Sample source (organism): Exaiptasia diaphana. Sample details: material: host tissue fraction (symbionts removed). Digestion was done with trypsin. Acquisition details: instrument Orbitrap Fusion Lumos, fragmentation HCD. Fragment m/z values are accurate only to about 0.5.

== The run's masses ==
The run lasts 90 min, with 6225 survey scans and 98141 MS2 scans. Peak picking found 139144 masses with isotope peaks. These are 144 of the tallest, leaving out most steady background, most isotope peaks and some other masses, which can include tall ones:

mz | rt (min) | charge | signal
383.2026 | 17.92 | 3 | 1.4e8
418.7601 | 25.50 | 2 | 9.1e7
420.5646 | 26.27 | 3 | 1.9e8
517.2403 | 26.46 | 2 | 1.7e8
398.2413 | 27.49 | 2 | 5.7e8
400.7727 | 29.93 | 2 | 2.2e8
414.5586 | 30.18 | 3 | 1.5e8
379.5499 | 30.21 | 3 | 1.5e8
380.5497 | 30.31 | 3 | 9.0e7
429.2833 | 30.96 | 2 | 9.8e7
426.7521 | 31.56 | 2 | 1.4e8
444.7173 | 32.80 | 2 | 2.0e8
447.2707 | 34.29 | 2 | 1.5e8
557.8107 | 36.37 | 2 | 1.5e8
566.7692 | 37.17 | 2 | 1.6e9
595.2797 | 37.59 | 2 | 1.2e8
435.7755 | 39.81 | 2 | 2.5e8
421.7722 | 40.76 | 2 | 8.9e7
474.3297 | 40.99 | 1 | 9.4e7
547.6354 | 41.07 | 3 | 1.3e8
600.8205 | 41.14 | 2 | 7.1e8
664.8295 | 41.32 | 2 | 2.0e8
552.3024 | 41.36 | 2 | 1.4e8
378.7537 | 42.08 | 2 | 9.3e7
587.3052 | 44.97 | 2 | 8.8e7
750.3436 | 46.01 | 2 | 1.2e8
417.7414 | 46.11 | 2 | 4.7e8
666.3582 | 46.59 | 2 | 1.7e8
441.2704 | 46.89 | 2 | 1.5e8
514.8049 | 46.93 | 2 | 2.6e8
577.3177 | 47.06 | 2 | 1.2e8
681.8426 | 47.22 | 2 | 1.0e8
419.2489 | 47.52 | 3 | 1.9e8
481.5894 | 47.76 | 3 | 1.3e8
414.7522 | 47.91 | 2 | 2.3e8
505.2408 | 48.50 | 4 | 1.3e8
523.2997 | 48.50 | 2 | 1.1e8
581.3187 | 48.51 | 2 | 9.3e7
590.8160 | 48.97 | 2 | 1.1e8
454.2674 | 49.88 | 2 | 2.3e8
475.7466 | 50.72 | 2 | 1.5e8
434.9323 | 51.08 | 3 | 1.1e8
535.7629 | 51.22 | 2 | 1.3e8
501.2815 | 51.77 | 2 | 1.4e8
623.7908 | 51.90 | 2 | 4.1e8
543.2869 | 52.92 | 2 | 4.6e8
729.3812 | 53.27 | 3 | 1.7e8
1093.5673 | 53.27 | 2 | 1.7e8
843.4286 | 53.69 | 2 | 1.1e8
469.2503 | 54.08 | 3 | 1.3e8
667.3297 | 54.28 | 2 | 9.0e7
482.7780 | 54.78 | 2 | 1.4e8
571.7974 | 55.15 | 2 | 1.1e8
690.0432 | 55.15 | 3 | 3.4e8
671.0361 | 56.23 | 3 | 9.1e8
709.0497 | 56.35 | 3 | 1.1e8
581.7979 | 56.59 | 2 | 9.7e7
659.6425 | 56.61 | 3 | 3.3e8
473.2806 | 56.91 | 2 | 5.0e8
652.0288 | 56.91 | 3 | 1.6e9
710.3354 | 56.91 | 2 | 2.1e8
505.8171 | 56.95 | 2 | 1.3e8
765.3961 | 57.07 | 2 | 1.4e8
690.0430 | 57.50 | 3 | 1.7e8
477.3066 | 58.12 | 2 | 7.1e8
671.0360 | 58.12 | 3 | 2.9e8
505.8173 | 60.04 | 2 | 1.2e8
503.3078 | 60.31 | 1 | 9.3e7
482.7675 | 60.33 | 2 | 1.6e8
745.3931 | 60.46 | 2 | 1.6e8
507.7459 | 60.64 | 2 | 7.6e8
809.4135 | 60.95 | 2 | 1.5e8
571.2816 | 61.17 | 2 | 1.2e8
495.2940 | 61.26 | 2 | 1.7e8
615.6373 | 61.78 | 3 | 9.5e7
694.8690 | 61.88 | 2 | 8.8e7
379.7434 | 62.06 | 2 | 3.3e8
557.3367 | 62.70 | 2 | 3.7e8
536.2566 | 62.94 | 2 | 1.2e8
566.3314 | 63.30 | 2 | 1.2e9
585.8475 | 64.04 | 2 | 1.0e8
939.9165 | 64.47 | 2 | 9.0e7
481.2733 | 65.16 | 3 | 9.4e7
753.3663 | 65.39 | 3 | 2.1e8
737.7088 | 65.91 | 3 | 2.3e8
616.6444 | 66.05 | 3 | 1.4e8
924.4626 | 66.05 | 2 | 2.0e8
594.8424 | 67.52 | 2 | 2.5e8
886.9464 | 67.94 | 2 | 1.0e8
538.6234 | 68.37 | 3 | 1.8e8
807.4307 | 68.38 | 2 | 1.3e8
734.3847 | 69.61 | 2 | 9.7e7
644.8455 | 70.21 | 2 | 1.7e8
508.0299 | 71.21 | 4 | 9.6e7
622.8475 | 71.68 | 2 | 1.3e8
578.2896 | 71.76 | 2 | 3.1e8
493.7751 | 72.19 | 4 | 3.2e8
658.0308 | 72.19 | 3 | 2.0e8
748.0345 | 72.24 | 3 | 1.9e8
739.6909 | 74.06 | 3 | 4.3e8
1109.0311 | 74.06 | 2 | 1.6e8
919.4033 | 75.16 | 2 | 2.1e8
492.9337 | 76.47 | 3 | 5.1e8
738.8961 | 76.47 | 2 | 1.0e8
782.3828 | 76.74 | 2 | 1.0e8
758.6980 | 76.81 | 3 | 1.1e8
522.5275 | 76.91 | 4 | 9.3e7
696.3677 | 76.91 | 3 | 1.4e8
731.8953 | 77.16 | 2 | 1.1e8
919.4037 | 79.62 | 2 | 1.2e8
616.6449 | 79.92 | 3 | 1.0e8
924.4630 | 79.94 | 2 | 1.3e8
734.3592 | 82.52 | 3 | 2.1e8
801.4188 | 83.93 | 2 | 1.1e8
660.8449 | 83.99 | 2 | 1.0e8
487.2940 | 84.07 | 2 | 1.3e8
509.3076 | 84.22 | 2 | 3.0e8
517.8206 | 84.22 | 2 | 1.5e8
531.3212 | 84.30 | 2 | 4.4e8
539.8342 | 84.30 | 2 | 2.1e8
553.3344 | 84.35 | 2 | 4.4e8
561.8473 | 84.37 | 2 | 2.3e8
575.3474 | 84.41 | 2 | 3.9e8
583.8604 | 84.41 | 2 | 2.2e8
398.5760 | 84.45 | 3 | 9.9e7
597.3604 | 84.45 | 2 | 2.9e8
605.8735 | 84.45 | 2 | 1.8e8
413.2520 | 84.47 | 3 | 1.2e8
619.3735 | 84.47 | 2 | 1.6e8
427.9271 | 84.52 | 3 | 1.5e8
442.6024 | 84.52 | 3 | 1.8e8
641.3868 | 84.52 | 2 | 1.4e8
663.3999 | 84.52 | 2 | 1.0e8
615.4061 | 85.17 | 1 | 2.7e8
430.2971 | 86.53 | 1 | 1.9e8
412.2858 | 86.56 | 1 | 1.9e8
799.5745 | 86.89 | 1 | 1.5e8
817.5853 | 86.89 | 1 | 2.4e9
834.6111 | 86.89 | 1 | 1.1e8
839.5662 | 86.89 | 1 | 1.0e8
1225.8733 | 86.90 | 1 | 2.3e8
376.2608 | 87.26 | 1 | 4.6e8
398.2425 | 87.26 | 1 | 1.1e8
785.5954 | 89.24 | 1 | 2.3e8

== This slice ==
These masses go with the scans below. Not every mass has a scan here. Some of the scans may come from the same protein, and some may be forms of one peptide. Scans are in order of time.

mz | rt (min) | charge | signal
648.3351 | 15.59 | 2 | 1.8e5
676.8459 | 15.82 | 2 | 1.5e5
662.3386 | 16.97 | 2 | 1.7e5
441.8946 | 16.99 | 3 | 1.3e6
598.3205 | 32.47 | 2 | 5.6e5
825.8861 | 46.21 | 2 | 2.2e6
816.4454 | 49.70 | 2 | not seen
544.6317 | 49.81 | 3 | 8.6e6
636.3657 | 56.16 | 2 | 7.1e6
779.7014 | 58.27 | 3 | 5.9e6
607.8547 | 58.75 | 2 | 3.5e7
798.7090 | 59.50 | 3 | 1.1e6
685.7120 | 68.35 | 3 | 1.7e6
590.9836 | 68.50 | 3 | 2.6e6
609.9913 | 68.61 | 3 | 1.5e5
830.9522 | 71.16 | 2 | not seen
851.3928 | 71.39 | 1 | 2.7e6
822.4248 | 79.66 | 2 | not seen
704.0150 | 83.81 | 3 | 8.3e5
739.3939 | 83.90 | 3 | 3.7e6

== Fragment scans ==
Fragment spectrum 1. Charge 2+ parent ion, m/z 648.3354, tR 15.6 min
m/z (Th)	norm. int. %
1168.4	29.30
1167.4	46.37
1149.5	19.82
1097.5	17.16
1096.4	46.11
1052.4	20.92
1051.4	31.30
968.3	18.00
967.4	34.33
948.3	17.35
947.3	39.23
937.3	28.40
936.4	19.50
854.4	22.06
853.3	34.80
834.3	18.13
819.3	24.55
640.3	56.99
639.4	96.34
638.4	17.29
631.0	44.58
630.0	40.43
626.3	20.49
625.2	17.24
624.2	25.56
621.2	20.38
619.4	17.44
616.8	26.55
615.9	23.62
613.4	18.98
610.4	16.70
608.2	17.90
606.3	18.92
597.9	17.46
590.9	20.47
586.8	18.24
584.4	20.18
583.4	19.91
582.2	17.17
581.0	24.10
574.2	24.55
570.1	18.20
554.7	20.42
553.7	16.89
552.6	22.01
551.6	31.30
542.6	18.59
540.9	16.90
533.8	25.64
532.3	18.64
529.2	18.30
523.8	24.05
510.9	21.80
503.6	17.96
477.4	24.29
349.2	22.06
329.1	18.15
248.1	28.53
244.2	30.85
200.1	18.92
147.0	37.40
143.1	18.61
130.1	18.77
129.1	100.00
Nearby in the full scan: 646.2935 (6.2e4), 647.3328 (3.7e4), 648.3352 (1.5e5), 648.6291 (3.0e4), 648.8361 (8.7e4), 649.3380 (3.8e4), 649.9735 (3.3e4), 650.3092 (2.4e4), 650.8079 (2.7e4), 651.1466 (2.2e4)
Marked peaks:
147.0,y1 +K
248.1,y2 +T
349.2,y3 +T
624.2,y5 +FQ
853.3,y8 +GTA
967.4,y9 +N
1096.4,y10 +E
1167.4,y11 +A
584.4,y11^2
200.1,b2 +KA
329.1,b3 +E
819.3,b8
947.3,b9 +Q
1149.5,b11 +TT
129.1,y1-H2O
639.4,precursor-H2O^2
854.4,y8 M+1
948.3,b9 M+1
968.3,y9 M+1
1097.5,y10 M+1
1168.4,y11 M+1
Putative peptide: KAENGTAFQTTK
How sure: 0.99
Could also be: nothing close

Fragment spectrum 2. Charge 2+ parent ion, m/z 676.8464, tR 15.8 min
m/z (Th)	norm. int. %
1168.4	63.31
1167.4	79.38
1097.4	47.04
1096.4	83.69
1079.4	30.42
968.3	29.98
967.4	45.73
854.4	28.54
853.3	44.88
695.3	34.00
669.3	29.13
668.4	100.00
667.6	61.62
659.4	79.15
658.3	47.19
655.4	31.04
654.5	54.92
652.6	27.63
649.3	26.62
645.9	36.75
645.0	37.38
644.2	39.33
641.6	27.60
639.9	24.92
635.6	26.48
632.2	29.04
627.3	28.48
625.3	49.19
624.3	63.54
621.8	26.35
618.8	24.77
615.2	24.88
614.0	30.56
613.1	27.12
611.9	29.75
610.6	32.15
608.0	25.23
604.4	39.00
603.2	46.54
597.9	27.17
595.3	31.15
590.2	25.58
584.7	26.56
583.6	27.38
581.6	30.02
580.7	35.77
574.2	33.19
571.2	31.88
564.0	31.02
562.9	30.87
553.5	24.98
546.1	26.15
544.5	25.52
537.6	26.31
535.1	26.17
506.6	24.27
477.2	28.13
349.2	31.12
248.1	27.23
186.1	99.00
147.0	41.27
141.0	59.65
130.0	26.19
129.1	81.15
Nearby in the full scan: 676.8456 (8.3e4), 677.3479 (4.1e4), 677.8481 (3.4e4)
Relative to scan 1, this peptide measures about 57.02 Da heavier. Shared peaks include scan 1's y1, y2, y3, y5, y8, y9, y10 and y11.
Marked peaks:
147.0,y1 +K
248.1,y2 +T
349.2,y3 +T
477.2,y4 +Q
624.3,y5 +F
695.3,y6 +A
853.3,y8 +GT
967.4,y9 +N
1096.4,y10 +E
1167.4,y11 +A
186.1,b1 +[+57.0215]-K
658.3,b6
129.1,y1-H2O
667.6,precursor-H2O^2
854.4,y8 M+1
968.3,y9 M+1
1097.4,y10 M+1
1168.4,y11 M+1
Putative peptide: [+57.0215]-KAENGTAFQTTK
How sure: 0.80
Could also be: K[+57.0215]AENGTAFQTTK [0.05]
Same sequence; the site is what is uncertain.

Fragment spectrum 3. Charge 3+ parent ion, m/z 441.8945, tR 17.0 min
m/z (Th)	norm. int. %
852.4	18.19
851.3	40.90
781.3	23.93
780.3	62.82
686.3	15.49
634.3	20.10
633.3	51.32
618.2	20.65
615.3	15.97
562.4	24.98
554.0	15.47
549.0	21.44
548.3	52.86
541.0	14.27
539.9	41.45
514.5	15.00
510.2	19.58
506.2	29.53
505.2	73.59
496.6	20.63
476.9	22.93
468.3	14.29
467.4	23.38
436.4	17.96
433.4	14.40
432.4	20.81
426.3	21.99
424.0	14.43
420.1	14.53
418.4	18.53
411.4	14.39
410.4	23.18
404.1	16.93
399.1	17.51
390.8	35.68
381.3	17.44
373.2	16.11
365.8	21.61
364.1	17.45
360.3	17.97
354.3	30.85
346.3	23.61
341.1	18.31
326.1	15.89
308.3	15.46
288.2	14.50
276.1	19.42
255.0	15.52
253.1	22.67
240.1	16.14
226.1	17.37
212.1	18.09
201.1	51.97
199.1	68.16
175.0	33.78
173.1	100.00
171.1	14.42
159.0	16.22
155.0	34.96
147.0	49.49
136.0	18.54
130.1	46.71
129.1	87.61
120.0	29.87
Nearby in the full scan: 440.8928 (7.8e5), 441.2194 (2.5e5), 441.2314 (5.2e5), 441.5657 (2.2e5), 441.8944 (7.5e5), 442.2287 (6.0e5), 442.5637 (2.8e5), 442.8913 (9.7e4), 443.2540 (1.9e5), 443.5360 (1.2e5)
Marked peaks:
175.0,y1 +R
404.1,y3 +TK
505.2,y4 +T
253.1,y4^2
633.3,y5 +Q
780.3,y6 +F
390.8,y6^2
851.3,y7 +A
426.3,y7^2
476.9,y8^2 +T
562.4,y10^2 +NG
201.1,b2 +AE
346.3,b7^2
410.4,b8^2 +Q
615.3,y5-H2O
173.1,a2
120.0,imm(F)
506.2,y4 M+1
634.3,y5 M+1
781.3,y6 M+1
852.4,y7 M+1
Putative peptide: AENGTAFQTTKR
How sure: 0.99
Could also be: nothing close

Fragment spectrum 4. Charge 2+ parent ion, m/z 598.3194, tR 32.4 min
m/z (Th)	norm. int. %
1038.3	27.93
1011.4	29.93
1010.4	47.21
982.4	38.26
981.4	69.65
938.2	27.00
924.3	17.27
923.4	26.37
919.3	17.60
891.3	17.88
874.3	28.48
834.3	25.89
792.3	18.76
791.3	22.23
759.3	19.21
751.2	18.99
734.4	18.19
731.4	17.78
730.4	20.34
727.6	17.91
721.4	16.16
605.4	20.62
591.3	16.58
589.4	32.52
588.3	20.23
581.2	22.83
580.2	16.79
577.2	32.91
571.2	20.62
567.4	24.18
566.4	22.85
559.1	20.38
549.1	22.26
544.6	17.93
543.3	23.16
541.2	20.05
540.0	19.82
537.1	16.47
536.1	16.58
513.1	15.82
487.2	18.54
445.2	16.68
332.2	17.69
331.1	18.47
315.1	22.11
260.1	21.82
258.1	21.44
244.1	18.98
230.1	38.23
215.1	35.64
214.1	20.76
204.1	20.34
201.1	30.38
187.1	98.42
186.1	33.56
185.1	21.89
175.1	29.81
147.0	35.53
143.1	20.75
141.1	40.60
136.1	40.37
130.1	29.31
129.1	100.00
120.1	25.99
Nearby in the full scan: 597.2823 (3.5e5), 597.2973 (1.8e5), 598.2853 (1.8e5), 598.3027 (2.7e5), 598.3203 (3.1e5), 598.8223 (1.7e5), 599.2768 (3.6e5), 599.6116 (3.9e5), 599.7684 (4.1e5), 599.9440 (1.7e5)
Marked peaks:
147.0,y1 +K
260.1,y2 +L
331.1,y3 +A
445.2,y4 +N
721.4,y6 +IY
923.4,y8 +SD
1010.4,y9 +S
186.1,b1 +[+57.0215]-K
588.3,b5
751.2,b6 +Y
129.1,y1-H2O
591.3,y5-NH3
571.2,b5-NH3
919.3,b8-NH3
589.4,precursor-H2O^2
136.1,imm(Y)
924.3,y8 M+1
1011.4,y9 M+1
Putative peptide: [+57.0215]-KSSDIYNALK
How sure: 0.65
Could also be: K[+57.0215]SSDIYNALK [0.20]
Same sequence; the site is what is uncertain.

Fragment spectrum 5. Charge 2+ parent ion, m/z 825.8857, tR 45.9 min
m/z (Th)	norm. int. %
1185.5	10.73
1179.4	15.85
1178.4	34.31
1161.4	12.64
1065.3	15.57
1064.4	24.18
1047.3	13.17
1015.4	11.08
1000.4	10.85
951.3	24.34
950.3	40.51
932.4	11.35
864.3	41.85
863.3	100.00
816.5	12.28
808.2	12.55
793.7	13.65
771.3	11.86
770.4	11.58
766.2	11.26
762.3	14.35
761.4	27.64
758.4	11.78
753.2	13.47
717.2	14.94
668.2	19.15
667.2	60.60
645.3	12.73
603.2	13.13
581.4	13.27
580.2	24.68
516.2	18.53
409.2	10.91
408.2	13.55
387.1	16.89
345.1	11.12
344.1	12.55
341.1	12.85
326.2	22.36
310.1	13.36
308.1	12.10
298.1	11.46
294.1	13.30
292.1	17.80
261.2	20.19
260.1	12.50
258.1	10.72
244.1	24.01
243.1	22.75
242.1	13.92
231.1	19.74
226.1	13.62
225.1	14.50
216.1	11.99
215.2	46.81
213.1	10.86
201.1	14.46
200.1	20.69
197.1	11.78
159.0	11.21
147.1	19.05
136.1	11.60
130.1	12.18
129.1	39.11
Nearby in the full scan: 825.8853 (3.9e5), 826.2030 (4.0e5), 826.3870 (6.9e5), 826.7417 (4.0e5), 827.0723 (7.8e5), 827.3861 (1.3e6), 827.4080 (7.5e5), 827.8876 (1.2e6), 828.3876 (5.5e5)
Marked peaks:
147.1,y1 +K
261.2,y2 +N
408.2,y3 +F
580.2,y4 +D[+57.0215]
667.2,y5 +S
766.2,y6 +V
863.3,y7 +P
950.3,y8 +S
1064.4,y9 +N
1178.4,y10 +N
761.4,y13^2 +LTE
243.1,b2 +EL
344.1,b3 +T
129.1,y1-H2O
244.1,y2-NH3
932.4,y8-H2O
225.1,b2-H2O
326.2,b3-H2O
770.4,b7-H2O
771.3,b7-NH3
215.2,a2
668.2,y5 M+1
864.3,y7 M+1
951.3,y8 M+1
1065.3,y9 M+1
1179.4,y10 M+1
Putative peptide: ELTENNSPVSD[+57.0215]FNK
How sure: 0.90
Could also be: nothing close

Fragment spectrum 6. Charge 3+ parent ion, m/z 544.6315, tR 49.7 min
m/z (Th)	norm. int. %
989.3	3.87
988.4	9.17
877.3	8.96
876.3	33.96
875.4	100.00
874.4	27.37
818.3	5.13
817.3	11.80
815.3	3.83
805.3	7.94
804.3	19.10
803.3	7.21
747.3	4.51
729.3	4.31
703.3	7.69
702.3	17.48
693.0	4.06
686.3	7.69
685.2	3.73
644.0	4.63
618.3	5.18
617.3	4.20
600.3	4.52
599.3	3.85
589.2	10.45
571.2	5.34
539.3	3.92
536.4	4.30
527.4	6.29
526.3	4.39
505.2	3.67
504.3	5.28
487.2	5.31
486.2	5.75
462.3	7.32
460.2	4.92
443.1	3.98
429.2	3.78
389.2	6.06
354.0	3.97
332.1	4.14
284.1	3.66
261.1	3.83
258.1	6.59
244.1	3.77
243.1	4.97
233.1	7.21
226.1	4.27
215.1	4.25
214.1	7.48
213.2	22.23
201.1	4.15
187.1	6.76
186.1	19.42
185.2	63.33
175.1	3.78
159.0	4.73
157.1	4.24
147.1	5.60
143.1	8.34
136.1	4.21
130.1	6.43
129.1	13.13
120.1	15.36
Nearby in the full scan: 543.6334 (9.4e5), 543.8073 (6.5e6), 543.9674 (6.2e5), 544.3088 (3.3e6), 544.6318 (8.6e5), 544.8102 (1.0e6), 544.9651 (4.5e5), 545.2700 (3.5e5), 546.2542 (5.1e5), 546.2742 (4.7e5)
Marked peaks:
147.1,y1 +K
332.1,y3 +NA
460.2,y4 +Q
589.2,y5 +E
702.3,y6 +L
815.3,y7 +I
686.3,y12^2
261.1,b2 +FL
817.3,b7
129.1,y1-H2O
571.2,y5-H2O
486.2,b4-NH3
233.1,a2
120.1,imm(F)
703.3,y6 M+1
818.3,b7 M+1
Putative peptide: FLNKADQILEQNAK
How sure: 0.98
Could also be: nothing close

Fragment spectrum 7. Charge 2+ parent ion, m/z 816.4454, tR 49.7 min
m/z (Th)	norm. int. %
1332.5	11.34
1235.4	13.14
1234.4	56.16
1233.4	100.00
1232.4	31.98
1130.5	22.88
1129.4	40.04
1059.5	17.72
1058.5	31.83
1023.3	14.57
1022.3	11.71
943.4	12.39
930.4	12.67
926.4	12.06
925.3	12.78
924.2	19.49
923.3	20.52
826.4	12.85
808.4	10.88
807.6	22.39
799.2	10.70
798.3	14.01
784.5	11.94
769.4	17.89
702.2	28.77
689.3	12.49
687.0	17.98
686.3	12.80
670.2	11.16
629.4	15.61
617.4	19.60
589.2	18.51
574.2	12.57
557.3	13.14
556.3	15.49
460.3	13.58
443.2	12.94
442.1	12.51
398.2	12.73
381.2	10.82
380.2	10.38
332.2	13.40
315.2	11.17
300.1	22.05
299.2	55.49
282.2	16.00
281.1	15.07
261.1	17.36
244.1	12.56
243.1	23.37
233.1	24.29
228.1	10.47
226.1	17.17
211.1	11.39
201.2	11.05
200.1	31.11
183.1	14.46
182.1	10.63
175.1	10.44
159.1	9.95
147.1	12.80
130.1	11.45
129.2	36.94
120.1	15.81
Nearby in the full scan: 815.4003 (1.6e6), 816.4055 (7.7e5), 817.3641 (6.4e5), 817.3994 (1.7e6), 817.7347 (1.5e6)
Same neutral mass as scan 6, at another charge and at about the same time. Recurring here: that scan's b2, y1, y3, y4, y5, y6 and y12^2.
Marked peaks:
147.1,y1 +K
332.2,y3 +NA
460.3,y4 +Q
589.2,y5 +E
702.2,y6 +L
943.4,y8 +QI
1058.5,y9 +D
1129.4,y10 +A
629.4,y11^2 +K
686.3,y12^2 +N
261.1,b2 +FL
574.2,b5 +NKA
689.3,b6 +D
930.4,b8 +QI
129.2,y1-H2O
200.1,y2-H2O
315.2,y3-NH3
442.1,y4-H2O
443.2,y4-NH3
798.3,y7-NH3
243.1,b2-H2O
556.3,b5-H2O
233.1,a2
807.6,precursor-H2O^2
1059.5,y9 M+1
1130.5,y10 M+1
Putative peptide: FLNKADQILEQNAK
How sure: 0.99
Could also be: nothing close

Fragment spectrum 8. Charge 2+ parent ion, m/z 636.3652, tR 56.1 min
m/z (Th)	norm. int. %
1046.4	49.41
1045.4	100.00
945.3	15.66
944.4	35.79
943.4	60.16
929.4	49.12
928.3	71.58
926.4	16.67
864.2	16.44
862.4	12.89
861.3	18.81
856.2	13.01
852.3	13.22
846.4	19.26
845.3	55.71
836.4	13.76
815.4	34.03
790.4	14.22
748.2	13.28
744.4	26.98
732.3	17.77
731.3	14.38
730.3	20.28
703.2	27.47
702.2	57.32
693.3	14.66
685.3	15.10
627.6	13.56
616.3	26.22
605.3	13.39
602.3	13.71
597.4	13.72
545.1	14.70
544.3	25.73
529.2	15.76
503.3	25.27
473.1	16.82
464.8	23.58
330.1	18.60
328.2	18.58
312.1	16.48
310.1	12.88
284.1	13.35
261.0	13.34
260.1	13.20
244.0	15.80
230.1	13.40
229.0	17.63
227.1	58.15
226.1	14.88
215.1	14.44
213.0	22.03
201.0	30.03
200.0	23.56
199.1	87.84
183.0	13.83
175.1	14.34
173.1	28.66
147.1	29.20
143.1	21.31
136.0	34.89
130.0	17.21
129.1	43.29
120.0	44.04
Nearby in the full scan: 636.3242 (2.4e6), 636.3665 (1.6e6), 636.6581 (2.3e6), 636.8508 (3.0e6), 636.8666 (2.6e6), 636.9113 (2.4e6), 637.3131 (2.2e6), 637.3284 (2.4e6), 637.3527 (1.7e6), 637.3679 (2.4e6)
Marked peaks:
147.1,y1 +K
260.1,y2 +L
602.3,y5 +GD[+57.0215]I
730.3,y6 +Q
845.3,y7 +D
944.4,y8 +V
1045.4,y9 +T
227.1,b2 +II
328.2,b3 +T
129.1,y1-H2O
310.1,b3-H2O
199.1,a2
846.4,y7 M+1
945.3,y8 M+1
1046.4,y9 M+1
Putative peptide: IITVDQGD[+57.0215]ILK
How sure: 0.70
Could also be: nothing close

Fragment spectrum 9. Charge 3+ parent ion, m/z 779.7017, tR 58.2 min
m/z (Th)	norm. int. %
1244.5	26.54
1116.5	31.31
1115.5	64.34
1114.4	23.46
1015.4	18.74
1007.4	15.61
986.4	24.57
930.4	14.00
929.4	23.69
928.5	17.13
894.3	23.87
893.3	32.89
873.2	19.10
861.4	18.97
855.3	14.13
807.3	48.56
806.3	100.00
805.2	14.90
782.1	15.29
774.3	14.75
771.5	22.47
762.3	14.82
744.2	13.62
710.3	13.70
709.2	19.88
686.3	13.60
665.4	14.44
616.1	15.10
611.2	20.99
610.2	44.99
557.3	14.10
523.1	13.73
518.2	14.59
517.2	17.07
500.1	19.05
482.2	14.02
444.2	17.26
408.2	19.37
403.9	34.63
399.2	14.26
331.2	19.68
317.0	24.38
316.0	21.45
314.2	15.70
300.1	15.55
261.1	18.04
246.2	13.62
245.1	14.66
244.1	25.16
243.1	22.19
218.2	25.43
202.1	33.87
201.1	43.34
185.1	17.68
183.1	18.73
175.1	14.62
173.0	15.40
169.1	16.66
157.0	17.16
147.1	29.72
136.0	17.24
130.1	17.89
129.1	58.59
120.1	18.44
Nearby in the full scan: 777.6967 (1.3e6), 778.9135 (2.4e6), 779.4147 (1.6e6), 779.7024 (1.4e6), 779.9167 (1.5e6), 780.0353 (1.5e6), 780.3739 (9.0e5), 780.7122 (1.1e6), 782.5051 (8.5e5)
Relative to scan 5, this peptide measures about 686.33 Da heavier. Shared peaks include that scan's y1, y2 and y3.
Marked peaks:
147.1,y1 +K
261.1,y2 +N
408.2,y3 +F
523.1,y4 +D
610.2,y5 +S
709.2,y6 +V
806.3,y7 +P
403.9,y7^2
893.3,y8 +S
1007.4,y9 +N
861.4,y15^2
317.0,b3 +SND
517.2,b5 +EA
616.1,b6 +V
744.2,b7 +K
873.2,b8 +E
986.4,b9 +L
129.1,y1-H2O
243.1,y2-H2O
244.1,y2-NH3
500.1,b5-NH3
855.3,b8-H2O or b16-H2O^2
120.1,imm(F)
611.2,y5 M+1
807.3,y7 M+1
894.3,y8 M+1
Putative peptide: SNDEAVKELTENNSPVSDFNK
How sure: 0.99
Could also be: nothing close

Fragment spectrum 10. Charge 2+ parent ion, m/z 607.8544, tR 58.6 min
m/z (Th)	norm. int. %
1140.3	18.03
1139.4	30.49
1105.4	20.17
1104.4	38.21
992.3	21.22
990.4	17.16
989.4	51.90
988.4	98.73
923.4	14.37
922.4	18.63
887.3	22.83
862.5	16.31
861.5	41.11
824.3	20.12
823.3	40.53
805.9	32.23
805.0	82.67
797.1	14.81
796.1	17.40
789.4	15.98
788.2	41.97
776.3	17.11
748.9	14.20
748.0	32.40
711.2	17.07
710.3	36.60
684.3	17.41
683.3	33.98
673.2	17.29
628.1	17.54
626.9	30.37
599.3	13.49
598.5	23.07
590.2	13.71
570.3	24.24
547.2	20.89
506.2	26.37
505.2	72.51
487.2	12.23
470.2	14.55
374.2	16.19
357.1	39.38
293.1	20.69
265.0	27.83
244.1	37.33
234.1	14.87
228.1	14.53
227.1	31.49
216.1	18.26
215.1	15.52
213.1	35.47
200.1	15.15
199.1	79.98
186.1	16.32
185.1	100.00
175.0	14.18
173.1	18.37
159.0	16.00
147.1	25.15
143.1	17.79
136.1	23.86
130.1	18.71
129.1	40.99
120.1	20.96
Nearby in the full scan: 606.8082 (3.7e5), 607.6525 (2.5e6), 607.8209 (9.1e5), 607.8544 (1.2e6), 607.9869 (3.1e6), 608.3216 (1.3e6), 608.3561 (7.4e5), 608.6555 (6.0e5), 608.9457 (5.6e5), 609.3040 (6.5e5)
Marked peaks:
147.1,y1 +K
673.2,y6
788.2,y7 +D
887.3,y8 +V
988.4,y9 +T
227.1,b2 +II
129.1,y1-H2O
470.2,y4-H2O
199.1,a2
789.4,y7 M+1
989.4,y9 M+1
Putative peptide: IITVDQGDILK
How sure: 0.99
Could also be: nothing close

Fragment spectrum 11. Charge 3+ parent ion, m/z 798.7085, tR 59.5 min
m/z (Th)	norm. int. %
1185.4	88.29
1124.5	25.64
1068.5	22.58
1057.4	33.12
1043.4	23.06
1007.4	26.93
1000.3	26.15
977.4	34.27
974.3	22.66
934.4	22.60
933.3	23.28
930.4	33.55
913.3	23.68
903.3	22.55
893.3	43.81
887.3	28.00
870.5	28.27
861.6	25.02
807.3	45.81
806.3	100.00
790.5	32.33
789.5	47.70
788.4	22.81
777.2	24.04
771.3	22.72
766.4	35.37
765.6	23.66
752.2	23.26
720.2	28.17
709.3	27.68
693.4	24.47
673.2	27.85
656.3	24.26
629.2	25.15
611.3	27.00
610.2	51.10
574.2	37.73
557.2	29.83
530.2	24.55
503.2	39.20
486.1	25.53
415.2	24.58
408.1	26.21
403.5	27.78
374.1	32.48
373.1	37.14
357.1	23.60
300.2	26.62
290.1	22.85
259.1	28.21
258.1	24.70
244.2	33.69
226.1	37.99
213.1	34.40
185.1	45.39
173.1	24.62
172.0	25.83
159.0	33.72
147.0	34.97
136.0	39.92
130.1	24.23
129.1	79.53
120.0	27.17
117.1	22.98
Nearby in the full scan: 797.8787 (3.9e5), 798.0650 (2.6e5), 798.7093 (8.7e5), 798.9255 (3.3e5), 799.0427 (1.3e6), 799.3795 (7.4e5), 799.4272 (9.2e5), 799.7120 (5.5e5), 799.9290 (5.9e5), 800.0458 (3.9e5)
Marked peaks:
147.0,y1 +K
408.1,y3 +FN
610.2,y5 +SD
709.3,y6 +V
806.3,y7 +P
893.3,y8 +S
1007.4,y9 +N
861.6,y15^2
1068.5,y19^2
259.1,b2 +[+57.0215]-SN
503.2,b4 +DE
574.2,b5 +A
673.2,b6 +V
930.4,b8 +KE
1043.4,b9 +L
1124.5,b20^2
129.1,y1-H2O
357.1,b3-NH3
486.1,b4-NH3
557.2,b5-NH3
656.3,b6-NH3
913.3,b8-NH3
117.1,a1
788.4,y7-H2O or y14-H2O^2
120.0,imm(F)
611.3,y5 M+1
807.3,y7 M+1
Putative peptide: [+57.0215]-SNDEAVKELTENNSPVSDFNK
How sure: 0.45
Could also be: SND[+57.0215]EAVKELTENNSPVSDFNK [0.20]
Same sequence; the site is what is uncertain.

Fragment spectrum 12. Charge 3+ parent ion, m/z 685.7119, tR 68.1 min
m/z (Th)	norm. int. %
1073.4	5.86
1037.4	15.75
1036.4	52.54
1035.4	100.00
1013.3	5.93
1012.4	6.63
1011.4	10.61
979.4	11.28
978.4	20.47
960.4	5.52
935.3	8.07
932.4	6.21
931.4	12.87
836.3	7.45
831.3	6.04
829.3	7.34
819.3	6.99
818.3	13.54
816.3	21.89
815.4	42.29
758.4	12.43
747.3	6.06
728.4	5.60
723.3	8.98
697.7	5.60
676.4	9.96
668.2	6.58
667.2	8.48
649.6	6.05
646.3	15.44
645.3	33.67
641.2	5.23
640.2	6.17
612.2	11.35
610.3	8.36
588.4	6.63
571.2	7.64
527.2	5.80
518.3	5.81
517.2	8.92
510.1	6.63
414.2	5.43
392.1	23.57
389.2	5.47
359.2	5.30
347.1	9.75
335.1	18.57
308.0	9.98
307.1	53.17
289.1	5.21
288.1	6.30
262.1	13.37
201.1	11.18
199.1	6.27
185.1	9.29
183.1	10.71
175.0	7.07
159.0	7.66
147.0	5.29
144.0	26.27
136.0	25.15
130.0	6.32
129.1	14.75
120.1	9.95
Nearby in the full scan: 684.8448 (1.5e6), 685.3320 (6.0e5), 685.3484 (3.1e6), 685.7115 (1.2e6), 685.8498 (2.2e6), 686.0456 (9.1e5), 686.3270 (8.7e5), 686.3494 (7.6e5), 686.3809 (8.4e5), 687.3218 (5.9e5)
Marked peaks:
147.0,y1 +K
747.3,y6
818.3,y7 +A
931.4,y8 +I
667.2,y11^2 +C[+57.0215]QI
414.2,b3 +KLD[+57.0215]
610.3,b5 +PV
1011.4,b8 +IC[+57.0215]Q
129.1,y1-H2O
723.3,b6 or y12^2
819.3,y7 M+1
932.4,y8 M+1
1012.4,b8 M+1
Putative peptide: KLD[+57.0215]PVIC[+57.0215]QIIAEEDKVK
How sure: 0.35
Could also be: nothing close

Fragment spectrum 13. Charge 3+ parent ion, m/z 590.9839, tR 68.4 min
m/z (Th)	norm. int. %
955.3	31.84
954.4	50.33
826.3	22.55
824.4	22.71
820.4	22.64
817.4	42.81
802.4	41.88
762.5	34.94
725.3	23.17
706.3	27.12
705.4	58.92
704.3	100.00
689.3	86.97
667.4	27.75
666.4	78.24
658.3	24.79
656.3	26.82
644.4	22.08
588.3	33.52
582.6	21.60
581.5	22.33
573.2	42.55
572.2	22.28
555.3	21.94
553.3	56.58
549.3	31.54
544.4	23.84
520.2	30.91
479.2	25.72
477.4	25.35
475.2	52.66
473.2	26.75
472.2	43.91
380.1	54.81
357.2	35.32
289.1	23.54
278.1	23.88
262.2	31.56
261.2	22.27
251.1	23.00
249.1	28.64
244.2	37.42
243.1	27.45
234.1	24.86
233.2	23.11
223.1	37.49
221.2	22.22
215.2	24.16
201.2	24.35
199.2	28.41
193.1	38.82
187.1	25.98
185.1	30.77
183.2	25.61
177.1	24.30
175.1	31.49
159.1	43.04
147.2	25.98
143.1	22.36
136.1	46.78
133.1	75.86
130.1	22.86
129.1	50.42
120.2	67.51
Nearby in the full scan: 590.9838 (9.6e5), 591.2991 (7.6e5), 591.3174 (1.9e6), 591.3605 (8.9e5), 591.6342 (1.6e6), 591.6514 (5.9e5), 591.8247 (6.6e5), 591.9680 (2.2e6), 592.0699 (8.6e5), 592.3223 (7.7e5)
Marked peaks:
147.2,y1 +K
262.2,y2 +D
520.2,y4 +EE
704.3,y6 +IA
817.4,y7 +I
357.2,b3 +KLD
666.4,b6 +PVI
826.3,b7 +C[+57.0215]
544.4,y9-H2O^2
553.3,b5 or y9^2
667.4,b6 M+1
705.4,y6 M+1
Putative peptide: KLDPVIC[+57.0215]QIIAEEDK
How sure: 0.99
Could also be: nothing close

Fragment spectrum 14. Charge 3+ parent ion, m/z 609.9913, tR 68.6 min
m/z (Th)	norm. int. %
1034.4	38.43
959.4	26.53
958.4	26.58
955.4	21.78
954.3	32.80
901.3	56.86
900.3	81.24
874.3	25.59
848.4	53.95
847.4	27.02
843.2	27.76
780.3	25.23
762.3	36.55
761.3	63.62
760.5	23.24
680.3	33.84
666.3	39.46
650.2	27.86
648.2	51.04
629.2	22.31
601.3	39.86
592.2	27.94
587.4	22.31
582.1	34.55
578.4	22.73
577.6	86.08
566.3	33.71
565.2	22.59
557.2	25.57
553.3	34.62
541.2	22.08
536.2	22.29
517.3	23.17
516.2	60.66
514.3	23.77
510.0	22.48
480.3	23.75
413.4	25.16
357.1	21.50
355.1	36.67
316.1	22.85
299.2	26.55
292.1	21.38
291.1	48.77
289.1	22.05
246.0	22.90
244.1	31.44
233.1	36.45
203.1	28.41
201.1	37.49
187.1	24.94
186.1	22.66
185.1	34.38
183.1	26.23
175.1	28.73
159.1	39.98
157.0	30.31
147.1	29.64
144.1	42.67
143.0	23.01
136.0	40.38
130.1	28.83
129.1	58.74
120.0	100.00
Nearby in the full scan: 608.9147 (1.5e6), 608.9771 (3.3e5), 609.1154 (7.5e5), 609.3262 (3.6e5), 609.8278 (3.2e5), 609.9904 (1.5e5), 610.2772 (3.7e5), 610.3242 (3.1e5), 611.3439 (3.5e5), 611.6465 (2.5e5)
Marked peaks:
147.1,y1 +K
289.1,y4^2 +E[+57.0215]ED
648.2,y5 +A
761.3,y6 +I
874.3,y7 +I
582.1,y9^2 +C[+57.0215]Q
357.1,b3 +KLD
553.3,b5 +PV
666.3,b6 +I
954.3,b8 +C[+57.0215]Q
129.1,y1-H2O
536.2,b5-NH3
762.3,y6 M+1
955.4,b8 M+1
Putative peptide: KLDPVIC[+57.0215]QIIAE[+57.0215]EDK
How sure: 0.30
Could also be: KLDPVIC[+57.0215]QIIAEE[+57.0215]DK [0.30]; KLDPVIC[+57.0215]QIIAEED[+57.0215]K [0.10]
Same sequence; the site is what is uncertain.

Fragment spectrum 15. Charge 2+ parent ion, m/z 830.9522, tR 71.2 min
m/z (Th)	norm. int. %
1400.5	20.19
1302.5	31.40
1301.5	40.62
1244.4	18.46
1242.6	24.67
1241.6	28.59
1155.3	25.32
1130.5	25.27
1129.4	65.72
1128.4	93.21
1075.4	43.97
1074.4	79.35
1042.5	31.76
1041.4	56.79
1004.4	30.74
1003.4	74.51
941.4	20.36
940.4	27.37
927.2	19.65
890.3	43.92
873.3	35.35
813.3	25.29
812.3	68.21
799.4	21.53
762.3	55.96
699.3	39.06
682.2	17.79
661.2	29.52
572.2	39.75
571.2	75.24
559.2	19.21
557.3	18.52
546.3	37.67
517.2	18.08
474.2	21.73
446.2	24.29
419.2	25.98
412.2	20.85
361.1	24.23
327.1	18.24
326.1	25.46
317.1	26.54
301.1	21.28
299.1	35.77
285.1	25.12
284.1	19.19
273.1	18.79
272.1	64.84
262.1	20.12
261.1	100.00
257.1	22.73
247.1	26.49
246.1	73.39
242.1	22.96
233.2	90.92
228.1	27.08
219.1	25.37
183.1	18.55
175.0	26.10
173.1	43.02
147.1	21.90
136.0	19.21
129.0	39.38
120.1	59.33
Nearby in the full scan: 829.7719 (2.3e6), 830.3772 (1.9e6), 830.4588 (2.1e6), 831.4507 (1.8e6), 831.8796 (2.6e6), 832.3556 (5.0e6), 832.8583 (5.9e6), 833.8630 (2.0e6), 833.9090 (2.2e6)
Marked peaks:
147.1,y1 +K
317.1,y3 +GL
546.3,y5 +ND
661.2,y6 +D
762.3,y7 +T
890.3,y8 +Q
1003.4,y9 +L
1074.4,y10 +A
1244.4,y12 +GL
1301.5,y13 +G
1400.5,y14 +V
261.1,b2 +IF
474.2,b5 +VGG
129.0,y1-H2O
242.1,y2-H2O
299.1,y3-H2O
233.2,a2
446.2,a5
559.2,a6
120.1,imm(F)
1004.4,y9 M+1
1075.4,y10 M+1
1302.5,y13 M+1
Putative peptide: IFVGGLALQTDNDGLK
How sure: 0.99
Could also be: nothing close

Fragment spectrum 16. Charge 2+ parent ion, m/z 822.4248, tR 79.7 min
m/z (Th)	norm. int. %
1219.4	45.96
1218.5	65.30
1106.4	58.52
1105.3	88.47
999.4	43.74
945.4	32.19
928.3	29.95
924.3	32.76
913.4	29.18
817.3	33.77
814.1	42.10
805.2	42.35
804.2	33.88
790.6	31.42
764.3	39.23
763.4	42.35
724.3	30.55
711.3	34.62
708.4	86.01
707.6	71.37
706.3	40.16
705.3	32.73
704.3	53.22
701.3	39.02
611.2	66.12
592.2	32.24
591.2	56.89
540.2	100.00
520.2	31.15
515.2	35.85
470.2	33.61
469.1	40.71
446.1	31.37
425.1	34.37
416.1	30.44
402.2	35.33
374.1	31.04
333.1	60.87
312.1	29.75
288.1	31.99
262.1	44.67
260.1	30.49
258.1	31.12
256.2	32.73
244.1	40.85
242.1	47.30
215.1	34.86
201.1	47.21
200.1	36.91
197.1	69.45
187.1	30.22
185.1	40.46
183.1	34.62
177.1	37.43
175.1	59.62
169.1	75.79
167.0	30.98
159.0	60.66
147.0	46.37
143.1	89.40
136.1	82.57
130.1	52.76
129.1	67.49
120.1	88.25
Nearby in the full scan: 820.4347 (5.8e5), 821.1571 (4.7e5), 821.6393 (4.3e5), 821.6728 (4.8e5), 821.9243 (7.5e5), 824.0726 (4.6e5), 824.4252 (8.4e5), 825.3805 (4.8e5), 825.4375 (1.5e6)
Marked peaks:
147.0,y1 +K
262.1,y2 +D
591.2,y5 +AEE
704.3,y6 +I
817.3,y7 +I
945.4,y8 +Q
1105.3,y9 +C[+57.0215]
1218.5,y10 +I
425.1,b4
928.3,y8-NH3
201.1,a2
520.2,y4 or b5-H2O
1106.4,y9 M+1
1219.4,y10 M+1
Putative peptide: LDPVIC[+57.0215]QIIAEEDK as its M+1 isotope
How sure: 0.99
Could also be: nothing close

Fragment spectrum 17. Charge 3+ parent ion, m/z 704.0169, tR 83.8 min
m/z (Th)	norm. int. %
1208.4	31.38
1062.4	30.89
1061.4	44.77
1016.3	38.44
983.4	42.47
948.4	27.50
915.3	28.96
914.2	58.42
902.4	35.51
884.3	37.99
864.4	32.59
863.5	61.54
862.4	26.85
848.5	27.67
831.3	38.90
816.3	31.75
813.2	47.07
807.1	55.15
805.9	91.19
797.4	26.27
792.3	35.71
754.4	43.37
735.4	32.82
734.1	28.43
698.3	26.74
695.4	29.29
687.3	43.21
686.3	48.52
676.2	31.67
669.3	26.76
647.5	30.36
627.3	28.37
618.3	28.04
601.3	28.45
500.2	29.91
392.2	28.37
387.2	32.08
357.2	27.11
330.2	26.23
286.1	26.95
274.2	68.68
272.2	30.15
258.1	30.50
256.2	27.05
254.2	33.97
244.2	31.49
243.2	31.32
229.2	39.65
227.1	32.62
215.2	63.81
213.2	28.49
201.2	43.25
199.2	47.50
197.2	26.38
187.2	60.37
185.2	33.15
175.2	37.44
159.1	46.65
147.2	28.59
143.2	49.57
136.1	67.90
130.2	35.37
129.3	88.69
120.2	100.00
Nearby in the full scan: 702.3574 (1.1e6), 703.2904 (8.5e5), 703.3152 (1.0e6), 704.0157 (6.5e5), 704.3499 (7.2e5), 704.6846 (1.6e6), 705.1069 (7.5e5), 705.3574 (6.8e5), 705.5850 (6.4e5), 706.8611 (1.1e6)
Marked peaks:
175.2,y1 +R
274.2,y2 +V
627.3,y5 +HTD
813.2,y7 +GE
914.2,y8 +T
1061.4,y9 +F
1208.4,y10 +F
805.9,y14^2
863.5,y15^2 +D
948.4,y17^2 +GL
215.2,b2 +IT
272.2,b3 +G
500.2,b5 +LD
902.4,b9
256.2,y2-H2O
197.2,b2-H2O
187.2,a2
244.2,a3
357.2,a4
698.3,precursor-H2O^3
120.2,imm(F)
915.3,y8 M+1
1062.4,y9 M+1
Putative peptide: ITGLDPASFFFTGEHTDVR
How sure: 0.99
Could also be: nothing close

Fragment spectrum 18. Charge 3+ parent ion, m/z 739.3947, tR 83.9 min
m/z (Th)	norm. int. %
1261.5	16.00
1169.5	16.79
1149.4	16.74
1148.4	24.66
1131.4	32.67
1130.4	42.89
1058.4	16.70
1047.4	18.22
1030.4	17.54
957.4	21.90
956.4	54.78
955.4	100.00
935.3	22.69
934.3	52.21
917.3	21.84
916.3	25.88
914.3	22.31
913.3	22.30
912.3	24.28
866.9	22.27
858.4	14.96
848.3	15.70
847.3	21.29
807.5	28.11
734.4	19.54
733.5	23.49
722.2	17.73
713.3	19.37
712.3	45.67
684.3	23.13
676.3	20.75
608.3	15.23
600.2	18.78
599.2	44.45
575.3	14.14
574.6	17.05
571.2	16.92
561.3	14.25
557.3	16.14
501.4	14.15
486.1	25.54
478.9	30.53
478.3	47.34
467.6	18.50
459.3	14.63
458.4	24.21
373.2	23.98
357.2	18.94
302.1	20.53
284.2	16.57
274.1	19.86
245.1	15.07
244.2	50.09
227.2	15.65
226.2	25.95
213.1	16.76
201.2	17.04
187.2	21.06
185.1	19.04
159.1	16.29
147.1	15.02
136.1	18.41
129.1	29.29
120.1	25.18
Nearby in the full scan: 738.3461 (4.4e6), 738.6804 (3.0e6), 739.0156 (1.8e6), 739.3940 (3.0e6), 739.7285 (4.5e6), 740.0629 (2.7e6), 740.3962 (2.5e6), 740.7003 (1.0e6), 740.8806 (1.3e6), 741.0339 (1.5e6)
Marked peaks:
147.1,y1 +K
244.2,y2 +P
357.2,y3 +L
858.4,y7
955.4,y8 +P
478.3,y8^2
1169.5,y10 +TL
561.3,b5
847.3,b8 +DGN
934.3,b9 +S
467.6,b9^2
1047.4,b10 +L
1148.4,b11 +T
574.6,b11^2
1261.5,b12 +L
916.3,b9-H2O
1130.4,b11-H2O
676.3,b6 or y12-H2O^2
935.3,b9 M+1
956.4,y8 M+1
1131.4,b11-H2O M+1
1149.4,b11 M+1
Putative peptide: KGDFLDGNSLTLPDC[+57.0215]ILLPK
How sure: 0.99
Could also be: nothing close

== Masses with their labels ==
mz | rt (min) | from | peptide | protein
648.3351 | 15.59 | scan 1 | KAENGTAFQTTK | GST C-terminal domain-containing protein (A0A913XD48)
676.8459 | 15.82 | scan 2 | [+57.0215]-KAENGTAFQTTK (site uncertain) | GST C-terminal domain-containing protein (A0A913XD48)
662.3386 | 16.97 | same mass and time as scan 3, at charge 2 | AENGTAFQTTKR | GST C-terminal domain-containing protein (A0A913XD48)
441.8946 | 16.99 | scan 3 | AENGTAFQTTKR | GST C-terminal domain-containing protein (A0A913XD48)
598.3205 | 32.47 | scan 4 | [+57.0215]-KSSDIYNALK (site uncertain) | GST C-terminal domain-containing protein (A0A913XD48)
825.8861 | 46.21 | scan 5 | ELTENNSPVSD[+57.0215]FNK | GST C-terminal domain-containing protein (A0A913XD48)
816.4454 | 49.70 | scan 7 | FLNKADQILEQNAK | GST C-terminal domain-containing protein (A0A913XD48)
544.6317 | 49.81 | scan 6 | FLNKADQILEQNAK | GST C-terminal domain-containing protein (A0A913XD48)
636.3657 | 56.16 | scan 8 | IITVDQGD[+57.0215]ILK (uncertain) | GST C-terminal domain-containing protein (A0A913XD48), if the peptide is right
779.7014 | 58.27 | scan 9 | SNDEAVKELTENNSPVSDFNK | GST C-terminal domain-containing protein (A0A913XD48)
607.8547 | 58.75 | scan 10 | IITVDQGDILK | GST C-terminal domain-containing protein (A0A913XD48)
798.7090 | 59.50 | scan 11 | [+57.0215]-SNDEAVKELTENNSPVSDFNK (only a guess) | GST C-terminal domain-containing protein (A0A913XD48), if the peptide is right
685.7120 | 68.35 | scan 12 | KLD[+57.0215]PVIC[+57.0215]QIIAEEDKVK (only a guess) | GST C-terminal domain-containing protein (A0A913XD48), if the peptide is right
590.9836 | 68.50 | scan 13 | KLDPVIC[+57.0215]QIIAEEDK | GST C-terminal domain-containing protein (A0A913XD48)
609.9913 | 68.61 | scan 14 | KLDPVIC[+57.0215]QIIAE[+57.0215]EDK (only a guess) | GST C-terminal domain-containing protein (A0A913XD48), if the peptide is right
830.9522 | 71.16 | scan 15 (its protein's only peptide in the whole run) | IFVGGLALQTDNDGLK | RRM domain-containing protein (A0A913YGR6) (rests on one peptide)
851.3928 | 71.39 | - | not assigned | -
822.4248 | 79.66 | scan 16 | LDPVIC[+57.0215]QIIAEEDK as its M+1 isotope | GST C-terminal domain-containing protein (A0A913XD48)
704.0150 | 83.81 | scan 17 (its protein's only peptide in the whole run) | ITGLDPASFFFTGEHTDVR | PLAT domain-containing protein (A0A913YK19) (rests on one peptide)
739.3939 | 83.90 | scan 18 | KGDFLDGNSLTLPDC[+57.0215]ILLPK | GST C-terminal domain-containing protein (A0A913XD48)

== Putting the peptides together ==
- Scans 1, 2, 3, 4, 5, 6, 7, 9, 10, 13, 16 and 18: 10 peptides of GST C-terminal domain-containing protein (A0A913XD48). These scans cover residues 30-44, 88-108, 127-160, 170-180, 191-203 and 219-228 of its 231 residues. Scans 8, 11, 12 and 14 may belong here too.